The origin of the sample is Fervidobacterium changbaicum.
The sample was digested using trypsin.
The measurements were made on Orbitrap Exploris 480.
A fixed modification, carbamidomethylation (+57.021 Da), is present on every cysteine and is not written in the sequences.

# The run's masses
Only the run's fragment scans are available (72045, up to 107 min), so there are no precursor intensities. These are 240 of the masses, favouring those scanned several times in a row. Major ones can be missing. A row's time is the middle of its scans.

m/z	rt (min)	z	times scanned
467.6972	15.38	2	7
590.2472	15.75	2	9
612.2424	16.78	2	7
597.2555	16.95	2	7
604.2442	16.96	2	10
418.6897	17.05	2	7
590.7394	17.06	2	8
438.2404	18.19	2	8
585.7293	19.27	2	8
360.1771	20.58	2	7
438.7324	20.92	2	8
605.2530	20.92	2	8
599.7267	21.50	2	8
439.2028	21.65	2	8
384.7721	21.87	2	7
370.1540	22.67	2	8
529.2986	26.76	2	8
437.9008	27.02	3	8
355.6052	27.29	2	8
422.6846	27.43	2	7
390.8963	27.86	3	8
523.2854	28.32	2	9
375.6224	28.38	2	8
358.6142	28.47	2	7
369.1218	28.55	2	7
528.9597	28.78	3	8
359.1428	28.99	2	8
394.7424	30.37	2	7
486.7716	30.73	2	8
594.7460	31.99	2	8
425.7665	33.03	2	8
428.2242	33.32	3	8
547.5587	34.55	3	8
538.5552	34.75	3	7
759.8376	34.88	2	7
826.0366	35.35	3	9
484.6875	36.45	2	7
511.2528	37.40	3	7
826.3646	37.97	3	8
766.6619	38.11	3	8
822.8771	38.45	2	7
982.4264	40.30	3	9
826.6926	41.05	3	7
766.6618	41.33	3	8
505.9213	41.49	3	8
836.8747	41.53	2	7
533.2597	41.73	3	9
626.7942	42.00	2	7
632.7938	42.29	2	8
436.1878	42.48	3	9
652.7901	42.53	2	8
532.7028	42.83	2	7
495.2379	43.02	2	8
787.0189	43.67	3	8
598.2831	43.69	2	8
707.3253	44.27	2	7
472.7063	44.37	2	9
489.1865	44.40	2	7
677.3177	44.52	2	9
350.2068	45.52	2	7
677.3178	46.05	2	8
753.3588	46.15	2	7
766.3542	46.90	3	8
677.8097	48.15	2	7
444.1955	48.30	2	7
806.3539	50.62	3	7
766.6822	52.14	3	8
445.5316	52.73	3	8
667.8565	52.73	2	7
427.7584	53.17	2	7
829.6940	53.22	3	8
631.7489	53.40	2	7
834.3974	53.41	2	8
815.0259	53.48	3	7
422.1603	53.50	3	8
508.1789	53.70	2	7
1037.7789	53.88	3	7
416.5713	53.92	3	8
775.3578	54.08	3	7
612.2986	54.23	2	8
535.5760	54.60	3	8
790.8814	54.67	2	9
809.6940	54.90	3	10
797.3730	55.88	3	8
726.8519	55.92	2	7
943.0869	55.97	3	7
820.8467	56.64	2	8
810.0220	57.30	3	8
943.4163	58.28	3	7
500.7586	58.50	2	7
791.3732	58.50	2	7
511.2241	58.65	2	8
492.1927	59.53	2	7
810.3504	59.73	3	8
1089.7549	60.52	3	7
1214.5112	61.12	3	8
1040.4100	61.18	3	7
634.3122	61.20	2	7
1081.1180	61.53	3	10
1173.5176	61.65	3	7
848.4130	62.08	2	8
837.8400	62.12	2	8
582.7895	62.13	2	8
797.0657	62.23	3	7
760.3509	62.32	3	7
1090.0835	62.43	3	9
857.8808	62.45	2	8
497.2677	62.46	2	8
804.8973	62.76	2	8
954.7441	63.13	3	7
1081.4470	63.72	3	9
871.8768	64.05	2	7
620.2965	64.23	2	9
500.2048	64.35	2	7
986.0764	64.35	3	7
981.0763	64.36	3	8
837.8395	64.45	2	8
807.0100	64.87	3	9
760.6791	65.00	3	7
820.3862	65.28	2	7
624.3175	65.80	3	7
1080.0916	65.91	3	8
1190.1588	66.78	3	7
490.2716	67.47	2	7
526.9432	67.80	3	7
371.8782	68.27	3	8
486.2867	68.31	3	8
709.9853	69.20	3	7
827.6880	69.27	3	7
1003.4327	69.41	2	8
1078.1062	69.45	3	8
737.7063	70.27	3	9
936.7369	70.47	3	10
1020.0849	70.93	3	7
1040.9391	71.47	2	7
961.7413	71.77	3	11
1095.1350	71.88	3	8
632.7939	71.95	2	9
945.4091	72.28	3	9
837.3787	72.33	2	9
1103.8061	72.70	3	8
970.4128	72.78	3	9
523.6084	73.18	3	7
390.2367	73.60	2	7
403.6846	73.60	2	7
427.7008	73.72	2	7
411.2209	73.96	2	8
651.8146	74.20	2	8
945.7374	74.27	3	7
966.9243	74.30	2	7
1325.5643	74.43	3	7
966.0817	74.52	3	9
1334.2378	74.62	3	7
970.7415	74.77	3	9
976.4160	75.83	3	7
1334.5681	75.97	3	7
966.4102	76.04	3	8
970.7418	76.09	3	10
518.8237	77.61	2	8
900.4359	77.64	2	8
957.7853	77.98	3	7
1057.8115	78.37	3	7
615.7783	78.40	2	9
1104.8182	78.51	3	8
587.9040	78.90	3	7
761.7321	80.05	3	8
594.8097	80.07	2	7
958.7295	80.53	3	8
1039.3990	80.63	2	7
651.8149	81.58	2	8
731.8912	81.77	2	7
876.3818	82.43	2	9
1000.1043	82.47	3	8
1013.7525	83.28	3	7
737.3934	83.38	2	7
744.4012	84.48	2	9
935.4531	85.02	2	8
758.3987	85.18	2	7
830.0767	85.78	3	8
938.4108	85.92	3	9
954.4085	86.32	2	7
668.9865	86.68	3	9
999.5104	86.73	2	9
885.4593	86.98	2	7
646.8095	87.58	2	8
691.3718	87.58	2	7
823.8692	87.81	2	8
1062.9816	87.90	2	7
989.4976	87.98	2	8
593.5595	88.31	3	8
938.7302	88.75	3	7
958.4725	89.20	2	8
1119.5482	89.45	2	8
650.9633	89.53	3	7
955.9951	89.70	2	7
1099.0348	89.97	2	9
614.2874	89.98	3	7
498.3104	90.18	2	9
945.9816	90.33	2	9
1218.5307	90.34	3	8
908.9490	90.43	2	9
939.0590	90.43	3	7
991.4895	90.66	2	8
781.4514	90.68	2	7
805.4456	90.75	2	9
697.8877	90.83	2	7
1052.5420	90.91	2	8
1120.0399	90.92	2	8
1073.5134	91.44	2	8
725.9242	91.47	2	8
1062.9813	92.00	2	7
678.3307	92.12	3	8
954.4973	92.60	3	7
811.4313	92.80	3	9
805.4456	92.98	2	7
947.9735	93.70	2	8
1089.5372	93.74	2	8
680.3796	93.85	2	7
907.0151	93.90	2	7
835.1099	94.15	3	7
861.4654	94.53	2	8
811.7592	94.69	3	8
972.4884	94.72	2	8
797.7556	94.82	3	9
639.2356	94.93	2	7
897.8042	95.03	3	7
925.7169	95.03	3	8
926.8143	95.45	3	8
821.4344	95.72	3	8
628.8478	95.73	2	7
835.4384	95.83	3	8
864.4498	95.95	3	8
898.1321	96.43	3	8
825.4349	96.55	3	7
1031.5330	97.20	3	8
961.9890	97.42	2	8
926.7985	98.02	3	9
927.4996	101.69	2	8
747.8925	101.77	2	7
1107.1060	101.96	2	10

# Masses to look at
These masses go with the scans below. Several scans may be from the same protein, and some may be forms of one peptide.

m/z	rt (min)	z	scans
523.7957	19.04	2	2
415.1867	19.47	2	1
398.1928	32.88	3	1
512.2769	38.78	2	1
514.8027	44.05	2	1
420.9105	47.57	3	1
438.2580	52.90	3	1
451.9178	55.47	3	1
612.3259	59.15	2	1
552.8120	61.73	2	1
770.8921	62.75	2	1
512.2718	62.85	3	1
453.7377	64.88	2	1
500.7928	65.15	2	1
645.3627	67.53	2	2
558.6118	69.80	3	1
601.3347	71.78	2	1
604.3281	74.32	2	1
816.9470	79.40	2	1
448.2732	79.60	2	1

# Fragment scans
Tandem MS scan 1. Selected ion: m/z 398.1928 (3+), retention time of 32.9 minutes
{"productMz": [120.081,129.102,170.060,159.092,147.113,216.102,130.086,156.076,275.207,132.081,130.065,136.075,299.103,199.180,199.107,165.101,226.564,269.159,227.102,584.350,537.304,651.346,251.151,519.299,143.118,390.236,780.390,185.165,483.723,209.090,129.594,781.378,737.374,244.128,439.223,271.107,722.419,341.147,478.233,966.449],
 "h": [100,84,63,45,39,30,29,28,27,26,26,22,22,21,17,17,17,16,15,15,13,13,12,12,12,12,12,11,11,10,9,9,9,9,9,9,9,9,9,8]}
Labelled peaks: immonium F (120.081) | y1-18 (129.102) | immonium W (159.092) | y1 (147.113) | y1-17 (130.086) | y2 (275.207) | y4^2 (269.159) | y4 (537.304) | y5 (651.346) | y4-18 (519.299) | y3 (390.236) | y6 (780.390) | y2-17^2 (129.594) | y7^2 (439.223) | internal PEN (341.147)
Potential peptides:
* WEPENFDKK | near certain

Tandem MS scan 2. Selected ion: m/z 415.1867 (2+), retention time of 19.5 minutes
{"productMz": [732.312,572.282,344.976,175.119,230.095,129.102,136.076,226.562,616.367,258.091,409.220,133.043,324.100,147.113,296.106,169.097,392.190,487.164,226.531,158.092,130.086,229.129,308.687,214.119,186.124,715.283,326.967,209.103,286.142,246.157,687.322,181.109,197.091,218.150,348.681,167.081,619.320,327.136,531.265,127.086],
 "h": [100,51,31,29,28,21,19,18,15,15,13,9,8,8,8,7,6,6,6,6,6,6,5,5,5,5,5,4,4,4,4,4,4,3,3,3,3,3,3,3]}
Labelled peaks: no ion series assigned
Potential peptides: not identified

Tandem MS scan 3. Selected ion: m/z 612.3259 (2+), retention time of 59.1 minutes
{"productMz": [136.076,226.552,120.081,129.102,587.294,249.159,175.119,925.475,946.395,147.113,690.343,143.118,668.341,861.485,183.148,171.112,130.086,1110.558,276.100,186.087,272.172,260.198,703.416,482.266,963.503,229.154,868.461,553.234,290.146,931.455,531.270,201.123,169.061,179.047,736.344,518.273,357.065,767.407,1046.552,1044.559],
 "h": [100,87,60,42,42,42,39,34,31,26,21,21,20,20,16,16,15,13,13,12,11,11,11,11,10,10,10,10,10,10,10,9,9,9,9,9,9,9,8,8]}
Labelled peaks: immonium F (120.081) | y1-18 (129.102) | y8 (925.475) | y1 (147.113) | a2 (143.118) | y5 (668.341) | y8-64 (861.485) | b2 (171.112) | y1-17 (130.086) | y10 (1110.558) | y2 (260.198) | y6-64 (703.416) | y7 (868.461) | y9-18^2 (518.273) | y6 (767.407)
Potential peptides:
* LGQGTVM[+15.9949]NFLK | near certain

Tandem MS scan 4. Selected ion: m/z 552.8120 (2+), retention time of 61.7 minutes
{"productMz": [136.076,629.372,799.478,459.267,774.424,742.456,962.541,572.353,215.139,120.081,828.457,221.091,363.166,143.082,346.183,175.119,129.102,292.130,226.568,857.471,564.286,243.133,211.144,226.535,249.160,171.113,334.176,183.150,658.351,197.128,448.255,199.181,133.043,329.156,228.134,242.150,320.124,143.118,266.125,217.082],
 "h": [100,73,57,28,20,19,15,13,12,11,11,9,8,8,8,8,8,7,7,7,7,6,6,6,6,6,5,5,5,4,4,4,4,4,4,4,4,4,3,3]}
Labelled peaks: immonium Y (136.076) | y6 (629.372) | y8 (799.478) | y4 (459.267) | y7 (742.456) | y9 (962.541) | y5 (572.353) | internal YG (221.091) | b4 (363.166) | b2 (143.082) | y3 (346.183) | y1 (175.119) | internal AYG (292.130) | internal GL (171.113) | internal YGL (334.176) | y3-17 (329.156) | internal IN (228.134) | internal GL-28 (143.118)
Potential peptides:
* AAYGLGIINGR | near certain

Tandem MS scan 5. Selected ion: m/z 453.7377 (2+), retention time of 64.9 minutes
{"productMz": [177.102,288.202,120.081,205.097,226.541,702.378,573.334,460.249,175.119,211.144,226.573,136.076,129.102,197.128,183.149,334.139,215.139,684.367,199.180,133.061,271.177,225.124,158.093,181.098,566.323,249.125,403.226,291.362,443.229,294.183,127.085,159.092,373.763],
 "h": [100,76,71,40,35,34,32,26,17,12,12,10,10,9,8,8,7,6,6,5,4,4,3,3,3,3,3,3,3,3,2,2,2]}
Labelled peaks: a2 (177.102) | y2 (288.202) | immonium F (120.081) | b2 (205.097) | y6 (702.378) | y5 (573.334) | y4 (460.249) | y1 (175.119) | b3 (334.139) | y6-18 (684.367) | y2-17 (271.177) | y1-17 (158.093) | y3 (403.226) | y4-17 (443.229)
Potential peptides:
* GFELGDLR | near certain

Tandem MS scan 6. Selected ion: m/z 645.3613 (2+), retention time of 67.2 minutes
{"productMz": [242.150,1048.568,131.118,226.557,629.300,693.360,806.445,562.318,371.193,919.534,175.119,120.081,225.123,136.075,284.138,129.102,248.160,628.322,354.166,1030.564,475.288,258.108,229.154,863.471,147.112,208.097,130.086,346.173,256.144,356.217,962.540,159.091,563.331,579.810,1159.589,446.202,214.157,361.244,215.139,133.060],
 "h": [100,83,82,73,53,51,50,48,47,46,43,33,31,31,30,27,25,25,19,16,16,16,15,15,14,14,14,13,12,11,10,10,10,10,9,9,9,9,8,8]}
Labelled peaks: b2 (242.150) | y9 (1048.568) | y6 (693.360) | y7 (806.445) | y5 (562.318) | b3 (371.193) | y8 (919.534) | b2-17 (225.123) | y1-18 (129.102) | y2 (248.160) | b3-17 (354.166) | y9-18 (1030.564) | y4 (475.288) | internal QE (258.108) | y1 (147.112) | y1-17 (130.086) | internal ELL (356.217) | y10-18^2 (579.810) | a2 (214.157) | y3 (361.244) | internal IT (215.139)
Potential peptides:
* LQELLMSNITK | near certain

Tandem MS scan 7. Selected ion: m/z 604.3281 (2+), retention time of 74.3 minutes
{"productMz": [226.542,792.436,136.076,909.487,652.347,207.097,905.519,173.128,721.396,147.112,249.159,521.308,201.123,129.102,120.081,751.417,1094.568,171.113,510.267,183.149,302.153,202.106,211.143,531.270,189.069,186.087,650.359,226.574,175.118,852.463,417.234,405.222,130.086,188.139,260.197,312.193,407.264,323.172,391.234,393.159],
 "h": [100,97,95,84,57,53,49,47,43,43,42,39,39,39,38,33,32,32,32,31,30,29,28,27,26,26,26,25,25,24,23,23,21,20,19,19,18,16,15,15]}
Against scan 3, the neutral mass is about 16.00 Da lighter. The peaks in common include scan 3's b2, y1 and y2. Shifted by that mass: that scan's y5 to 652.347, y6 to 751.417, y7 to 852.463, y8 to 909.487, y10 to 1094.568.
Labelled peaks: y8 (909.487) | y5 (652.347) | y1 (147.112) | y4 (521.308) | y1-18 (129.102) | immonium F (120.081) | y6 (751.417) | y10 (1094.568) | b2 (171.113) | y9-18^2 (510.267) | y7 (852.463) | y1-17 (130.086) | y2 (260.197) | y3 (407.264) | internal MNF (393.159)
Potential peptides:
* LGQGTVMNFLK | near certain

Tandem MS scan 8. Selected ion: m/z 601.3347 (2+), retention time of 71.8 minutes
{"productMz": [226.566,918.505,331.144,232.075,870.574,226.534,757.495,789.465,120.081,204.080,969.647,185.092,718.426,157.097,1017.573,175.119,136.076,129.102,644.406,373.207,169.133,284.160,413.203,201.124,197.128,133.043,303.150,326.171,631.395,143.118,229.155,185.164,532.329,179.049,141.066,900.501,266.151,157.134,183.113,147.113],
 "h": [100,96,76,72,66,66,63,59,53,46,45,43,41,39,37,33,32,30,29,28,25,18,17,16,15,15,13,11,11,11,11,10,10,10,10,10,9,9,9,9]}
Labelled peaks: y8 (918.505) | y7 (789.465) | b2 (185.092) | y6 (718.426) | a2 (157.097) | y9 (1017.573) | y1 (175.119) | b3 (284.160) | b4 (413.203) | internal PVE (326.171) | y5 (631.395) | y4 (532.329) | y8-18 (900.501) | b3-18 (266.151)
Potential peptides:
* SPVEASVLMLR | near certain

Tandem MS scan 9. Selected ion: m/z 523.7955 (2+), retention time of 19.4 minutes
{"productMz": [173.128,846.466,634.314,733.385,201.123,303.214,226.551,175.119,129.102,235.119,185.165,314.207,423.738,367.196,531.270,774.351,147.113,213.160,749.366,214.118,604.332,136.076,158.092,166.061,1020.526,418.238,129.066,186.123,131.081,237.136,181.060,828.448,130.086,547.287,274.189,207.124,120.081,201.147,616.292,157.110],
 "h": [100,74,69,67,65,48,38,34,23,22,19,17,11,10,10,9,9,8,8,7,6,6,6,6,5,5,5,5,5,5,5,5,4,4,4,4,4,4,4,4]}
Labelled peaks: a2 (173.128) | y7 (846.466) | y5 (634.314) | y6 (733.385) | b2 (201.123) | y2 (303.214) | y1 (175.119) | internal IV-28 (185.165) | b3 (314.207) | y7^2 (423.738) | y6^2 (367.196) | internal IV (213.160) | y1-17 (158.092) | y3 (418.238) | y4 (547.287) | y1-18 (157.110)
Potential peptides:
* SIIVSEDKR | near certain

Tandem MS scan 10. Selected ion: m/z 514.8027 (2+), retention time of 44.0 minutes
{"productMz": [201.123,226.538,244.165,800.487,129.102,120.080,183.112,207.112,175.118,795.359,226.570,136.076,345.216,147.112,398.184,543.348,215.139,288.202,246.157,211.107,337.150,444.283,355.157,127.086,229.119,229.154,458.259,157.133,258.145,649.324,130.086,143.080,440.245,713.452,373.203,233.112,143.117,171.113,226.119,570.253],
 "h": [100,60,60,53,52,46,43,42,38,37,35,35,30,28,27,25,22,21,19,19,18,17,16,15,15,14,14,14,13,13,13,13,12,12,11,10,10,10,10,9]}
Labelled peaks: a2 (201.123) | y2 (244.165) | y8 (800.487) | y1-18 (129.102) | y3 (345.216) | y1 (147.112) | y5 (543.348) | b2-18 (211.107) | y4 (444.283) | b4-18 (355.157) | b2 (229.119) | internal SGL (258.145) | y1-17 (130.086) | y7 (713.452)
Potential peptides:
* EVSGLVVTPK | near certain

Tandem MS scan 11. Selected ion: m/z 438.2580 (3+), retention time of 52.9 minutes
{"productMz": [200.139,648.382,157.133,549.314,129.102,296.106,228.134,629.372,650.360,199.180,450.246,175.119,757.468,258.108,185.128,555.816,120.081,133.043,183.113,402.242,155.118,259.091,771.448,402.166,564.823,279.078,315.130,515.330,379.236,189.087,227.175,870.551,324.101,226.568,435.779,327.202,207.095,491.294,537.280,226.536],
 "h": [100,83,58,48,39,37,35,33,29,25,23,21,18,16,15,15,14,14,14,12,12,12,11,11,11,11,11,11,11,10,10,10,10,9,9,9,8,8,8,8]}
Labelled peaks: a2 (157.133) | y5 (629.372) | y1 (175.119) | y6 (757.468) | b2 (185.128) | y9-18^2 (555.816) | y3 (402.242) | y9^2 (564.823) | y4 (515.330) | y6^2 (379.236) | y7 (870.551) | y7^2 (435.779) | y8-18^2 (491.294)
Potential peptides:
* ALEELKNINIR | near certain
Another precursor seems to contribute: NIVVGFAR (2+, m/z 438.26): b2 (228.134) | b3 (327.202) | y4 (450.246) | y5 (549.314) | y6 (648.382)

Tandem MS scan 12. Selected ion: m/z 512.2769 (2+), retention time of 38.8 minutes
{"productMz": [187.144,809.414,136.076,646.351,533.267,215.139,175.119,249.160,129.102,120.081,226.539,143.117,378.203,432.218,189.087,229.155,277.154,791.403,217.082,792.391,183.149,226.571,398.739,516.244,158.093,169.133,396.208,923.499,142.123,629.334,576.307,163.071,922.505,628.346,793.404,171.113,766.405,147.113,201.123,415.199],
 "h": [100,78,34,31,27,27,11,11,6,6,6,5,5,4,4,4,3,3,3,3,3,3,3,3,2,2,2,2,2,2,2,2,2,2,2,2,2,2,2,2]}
Labelled peaks: a2 (187.144) | y6 (809.414) | immonium Y (136.076) | y5 (646.351) | y4 (533.267) | b2 (215.139) | y1 (175.119) | internal LY-28 (249.160) | b3 (378.203) | y3 (432.218) | internal LY (277.154) | y6-18 (791.403) | y6-17 (792.391) | y4-17 (516.244) | y1-17 (158.093) | y6-18^2 (396.208) | y7 (922.505) | y5-18 (628.346)
Potential peptides:
* TLYLTQER | near certain

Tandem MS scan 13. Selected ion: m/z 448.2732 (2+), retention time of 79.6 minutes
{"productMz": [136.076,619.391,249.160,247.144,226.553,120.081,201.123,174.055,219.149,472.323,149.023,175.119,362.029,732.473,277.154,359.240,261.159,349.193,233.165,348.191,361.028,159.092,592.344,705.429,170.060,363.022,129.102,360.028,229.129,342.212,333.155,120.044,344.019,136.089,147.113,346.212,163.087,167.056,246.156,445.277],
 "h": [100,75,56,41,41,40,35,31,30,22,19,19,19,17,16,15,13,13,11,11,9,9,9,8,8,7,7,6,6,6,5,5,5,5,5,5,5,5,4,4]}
Labelled peaks: immonium Y (136.076) | y5 (619.391) | a2 (249.160) | immonium F (120.081) | y4 (472.323) | y1 (175.119) | y6 (732.473) | b2 (277.154) | y3 (359.240) | internal LF (261.159) | internal LF-28 (233.165) | y2-17 (229.129) | y3-17 (342.212) | y2 (246.156) | internal FILA (445.277)
Potential peptides:
* YLFILAR | near certain

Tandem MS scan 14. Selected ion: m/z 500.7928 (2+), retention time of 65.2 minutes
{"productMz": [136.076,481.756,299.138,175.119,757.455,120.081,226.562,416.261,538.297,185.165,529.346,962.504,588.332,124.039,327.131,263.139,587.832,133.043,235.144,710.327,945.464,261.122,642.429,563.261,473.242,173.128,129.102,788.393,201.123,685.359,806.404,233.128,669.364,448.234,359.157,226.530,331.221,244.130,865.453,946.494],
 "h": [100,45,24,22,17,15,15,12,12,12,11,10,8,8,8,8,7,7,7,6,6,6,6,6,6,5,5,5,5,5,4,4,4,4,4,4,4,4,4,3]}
Labelled peaks: y1 (175.119) | y7 (757.455) | y4 (416.261) | y5 (529.346) | y6 (642.429) | b4 (359.157) | b3 (244.130)
Potential peptides:
* SGVDLIGIAR | near certain

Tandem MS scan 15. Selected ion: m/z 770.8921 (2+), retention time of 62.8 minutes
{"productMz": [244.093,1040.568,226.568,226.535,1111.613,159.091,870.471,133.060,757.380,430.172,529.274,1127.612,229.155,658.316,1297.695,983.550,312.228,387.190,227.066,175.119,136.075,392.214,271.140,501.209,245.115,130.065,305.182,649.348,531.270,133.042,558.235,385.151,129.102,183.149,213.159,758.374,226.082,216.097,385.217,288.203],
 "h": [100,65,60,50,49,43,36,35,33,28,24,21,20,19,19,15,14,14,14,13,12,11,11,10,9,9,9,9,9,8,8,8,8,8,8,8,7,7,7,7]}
Labelled peaks: b2 (244.093) | y10 (1040.568) | y11 (1111.613) | immonium W (159.091) | y8 (870.471) | y7 (757.380) | b3 (430.172) | y5 (529.274) | y6 (658.316) | y12 (1297.695) | y9 (983.550) | b2-17 (227.066) | y4 (392.214) | b4 (501.209) | y3 (305.182) | y12^2 (649.348) | b5 (558.235) | y1-18 (129.102) | internal IV (213.159) | b2-18 (226.082) | a2 (216.097)
Potential peptides:
* DQWAGLIVEHSTGK | near certain

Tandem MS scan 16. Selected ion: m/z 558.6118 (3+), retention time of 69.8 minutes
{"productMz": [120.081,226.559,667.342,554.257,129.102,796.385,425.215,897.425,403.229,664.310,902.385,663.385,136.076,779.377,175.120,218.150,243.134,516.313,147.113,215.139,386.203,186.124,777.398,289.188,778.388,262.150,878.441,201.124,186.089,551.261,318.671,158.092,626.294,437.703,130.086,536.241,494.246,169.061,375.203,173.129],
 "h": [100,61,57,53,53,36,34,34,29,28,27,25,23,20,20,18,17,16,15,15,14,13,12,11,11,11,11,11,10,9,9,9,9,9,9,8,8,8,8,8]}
Labelled peaks: immonium F (120.081) | y5 (667.342) | y4 (554.257) | y6 (796.385) | y3 (425.215) | y7 (897.425) | b6 (664.310) | immonium Y (136.076) | y1 (175.120) | internal EL (243.134) | internal LT (215.139) | internal KEAG (386.203) | b7 (777.398) | y2 (262.150) | b8 (878.441) | b3-18^2 (186.089) | y1-17 (158.092) | y4-18 (536.241)
Potential peptides:
* MKEAGFLTELEYSR | near certain

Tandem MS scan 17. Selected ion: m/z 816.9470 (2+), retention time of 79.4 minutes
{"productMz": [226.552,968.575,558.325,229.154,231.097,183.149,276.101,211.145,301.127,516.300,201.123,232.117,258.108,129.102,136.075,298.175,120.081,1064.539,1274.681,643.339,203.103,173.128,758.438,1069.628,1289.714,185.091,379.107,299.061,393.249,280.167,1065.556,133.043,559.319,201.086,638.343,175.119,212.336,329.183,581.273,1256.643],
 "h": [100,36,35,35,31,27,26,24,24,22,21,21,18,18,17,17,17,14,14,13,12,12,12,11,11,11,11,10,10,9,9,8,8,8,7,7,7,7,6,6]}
Labelled peaks: y9 (968.575) | y5 (558.325) | b2 (231.097) | y1-18 (129.102) | immonium Y (136.075) | internal PIS (298.175) | a2 (203.103) | y7 (758.438) | y10 (1069.628) | y12 (1289.714) | internal PIS-18 (280.167)
Potential peptides:
* TEIGYTPISLPINSK | very likely

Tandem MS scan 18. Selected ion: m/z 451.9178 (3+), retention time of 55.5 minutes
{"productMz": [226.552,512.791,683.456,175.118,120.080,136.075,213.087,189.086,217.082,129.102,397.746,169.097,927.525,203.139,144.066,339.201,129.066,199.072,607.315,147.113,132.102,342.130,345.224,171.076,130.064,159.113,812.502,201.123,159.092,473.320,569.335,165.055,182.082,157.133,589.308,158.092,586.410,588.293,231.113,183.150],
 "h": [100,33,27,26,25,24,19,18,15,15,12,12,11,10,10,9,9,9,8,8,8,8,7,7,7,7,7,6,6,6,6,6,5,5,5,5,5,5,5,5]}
Labelled peaks: y9^2 (512.791) | y6 (683.456) | y1 (175.118) | a2 (189.086) | b2 (217.082) | y7-18^2 (397.746) | y8 (927.525) | b2-18 (199.072) | internal PDE (342.130) | y3 (345.224) | y7 (812.502) | y4 (473.320) | y10^2 (569.335) | y1-17 (158.092)
Potential peptides:
* DTLPDEPIKIGR | near certain

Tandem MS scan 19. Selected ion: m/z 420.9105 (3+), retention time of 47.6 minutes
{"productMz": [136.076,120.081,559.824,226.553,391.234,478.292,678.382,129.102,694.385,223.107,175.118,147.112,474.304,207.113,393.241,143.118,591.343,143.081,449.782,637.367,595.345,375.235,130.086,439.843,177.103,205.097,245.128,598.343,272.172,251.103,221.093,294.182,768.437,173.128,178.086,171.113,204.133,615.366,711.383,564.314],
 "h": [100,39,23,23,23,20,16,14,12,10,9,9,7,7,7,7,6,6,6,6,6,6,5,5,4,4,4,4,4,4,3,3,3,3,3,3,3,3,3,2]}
Relative to scan 4, this peptide measures about 156.10 Da heavier. The peaks in common include that scan's b2 and y1. Moved by the same mass: scan 4's y4 to 615.366 (y5 here).
Labelled peaks: immonium Y (136.076) | y10^2 (559.824) | y9^2 (478.292) | y1 (175.118) | y7^2 (393.241) | internal GL-28 (143.118) | b2 (143.081) | y8^2 (449.782) | y11^2 (595.345) | y5-17 (598.343) | internal YG (221.093) | internal GL (171.113) | y5 (615.366)
Potential peptides:
* AAYGLGIINGRR | near certain

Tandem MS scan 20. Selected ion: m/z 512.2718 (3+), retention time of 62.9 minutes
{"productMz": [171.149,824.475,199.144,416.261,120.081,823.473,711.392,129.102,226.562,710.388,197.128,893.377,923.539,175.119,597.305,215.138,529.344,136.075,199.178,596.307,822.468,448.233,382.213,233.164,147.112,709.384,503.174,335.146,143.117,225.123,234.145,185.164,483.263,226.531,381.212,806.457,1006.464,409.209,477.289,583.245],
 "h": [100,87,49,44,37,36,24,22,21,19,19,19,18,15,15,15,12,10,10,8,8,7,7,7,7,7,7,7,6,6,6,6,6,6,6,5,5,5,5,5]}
Relative to scan 14, the neutral mass is about 534.22 Da heavier. Recurring here: that scan's y1, y4 and y5. Moved by the same mass: scan 14's b4 to 893.377 (b8 here).
Labelled peaks: y4 (416.261) | immonium F (120.081) | b8 (893.377) | y1 (175.119) | y5 (529.344) | immonium Y (136.075) | b9 (1006.464)
Potential peptides:
* FYSHSGVDLIGIAR | very likely
Another precursor seems to contribute: VVLLNTFSK (2+, m/z 510.81): y1 (147.112) | b2 (199.144) | y2 (234.145) | y3 (381.212) | y5 (596.307) | y6 (709.384) | y7 (822.468)

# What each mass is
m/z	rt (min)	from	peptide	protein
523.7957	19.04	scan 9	SIIVSEDKR	peptidoglycan glycosyltransferase (A0ABX5QR04)
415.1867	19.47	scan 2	unknown	-
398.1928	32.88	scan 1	WEPENFDKK	peptidoglycan glycosyltransferase (A0ABX5QR04)
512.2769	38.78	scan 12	TLYLTQER	peptidoglycan glycosyltransferase (A0ABX5QR04)
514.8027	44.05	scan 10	EVSGLVVTPK	peptidoglycan glycosyltransferase (A0ABX5QR04)
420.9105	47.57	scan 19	AAYGLGIINGRR	peptidoglycan glycosyltransferase (A0ABX5QR04)
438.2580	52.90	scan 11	ALEELKNINIR	peptidoglycan glycosyltransferase (A0ABX5QR04)
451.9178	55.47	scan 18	DTLPDEPIKIGR	peptidoglycan glycosyltransferase (A0ABX5QR04)
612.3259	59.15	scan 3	LGQGTVM[+15.9949]NFLK	peptidoglycan glycosyltransferase (A0ABX5QR04)
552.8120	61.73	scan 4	AAYGLGIINGR	peptidoglycan glycosyltransferase (A0ABX5QR04)
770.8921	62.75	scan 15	DQWAGLIVEHSTGK	peptidoglycan glycosyltransferase (A0ABX5QR04)
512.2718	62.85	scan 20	FYSHSGVDLIGIAR	peptidoglycan glycosyltransferase (A0ABX5QR04)
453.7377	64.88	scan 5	GFELGDLR	peptidoglycan glycosyltransferase (A0ABX5QR04)
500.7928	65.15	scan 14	SGVDLIGIAR	peptidoglycan glycosyltransferase (A0ABX5QR04)
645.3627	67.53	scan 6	LQELLMSNITK	peptidoglycan glycosyltransferase (A0ABX5QR04)
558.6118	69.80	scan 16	MKEAGFLTELEYSR	peptidoglycan glycosyltransferase (A0ABX5QR04)
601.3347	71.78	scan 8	SPVEASVLMLR	peptidoglycan glycosyltransferase (A0ABX5QR04)
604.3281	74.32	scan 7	LGQGTVMNFLK	peptidoglycan glycosyltransferase (A0ABX5QR04)
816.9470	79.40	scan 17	TEIGYTPISLPINSK	peptidoglycan glycosyltransferase (A0ABX5QR04)
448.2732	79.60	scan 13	YLFILAR	peptidoglycan glycosyltransferase (A0ABX5QR04)

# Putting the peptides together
- Scans 1, 3, 4, 5, 6, 7, 8, 9, 10, 11, 12, 13, 14, 15, 16, 17, 18, 19 and 20: 18 peptides of peptidoglycan glycosyltransferase (CBS1_03150, A0ABX5QR04). These scans cover residues 72-94, 118-125, 217-241, 266-273, 286-310, 313-324, 347-367, 393-403, 481-491, 532-538, 543-552 and 560-574 of its 687 residues.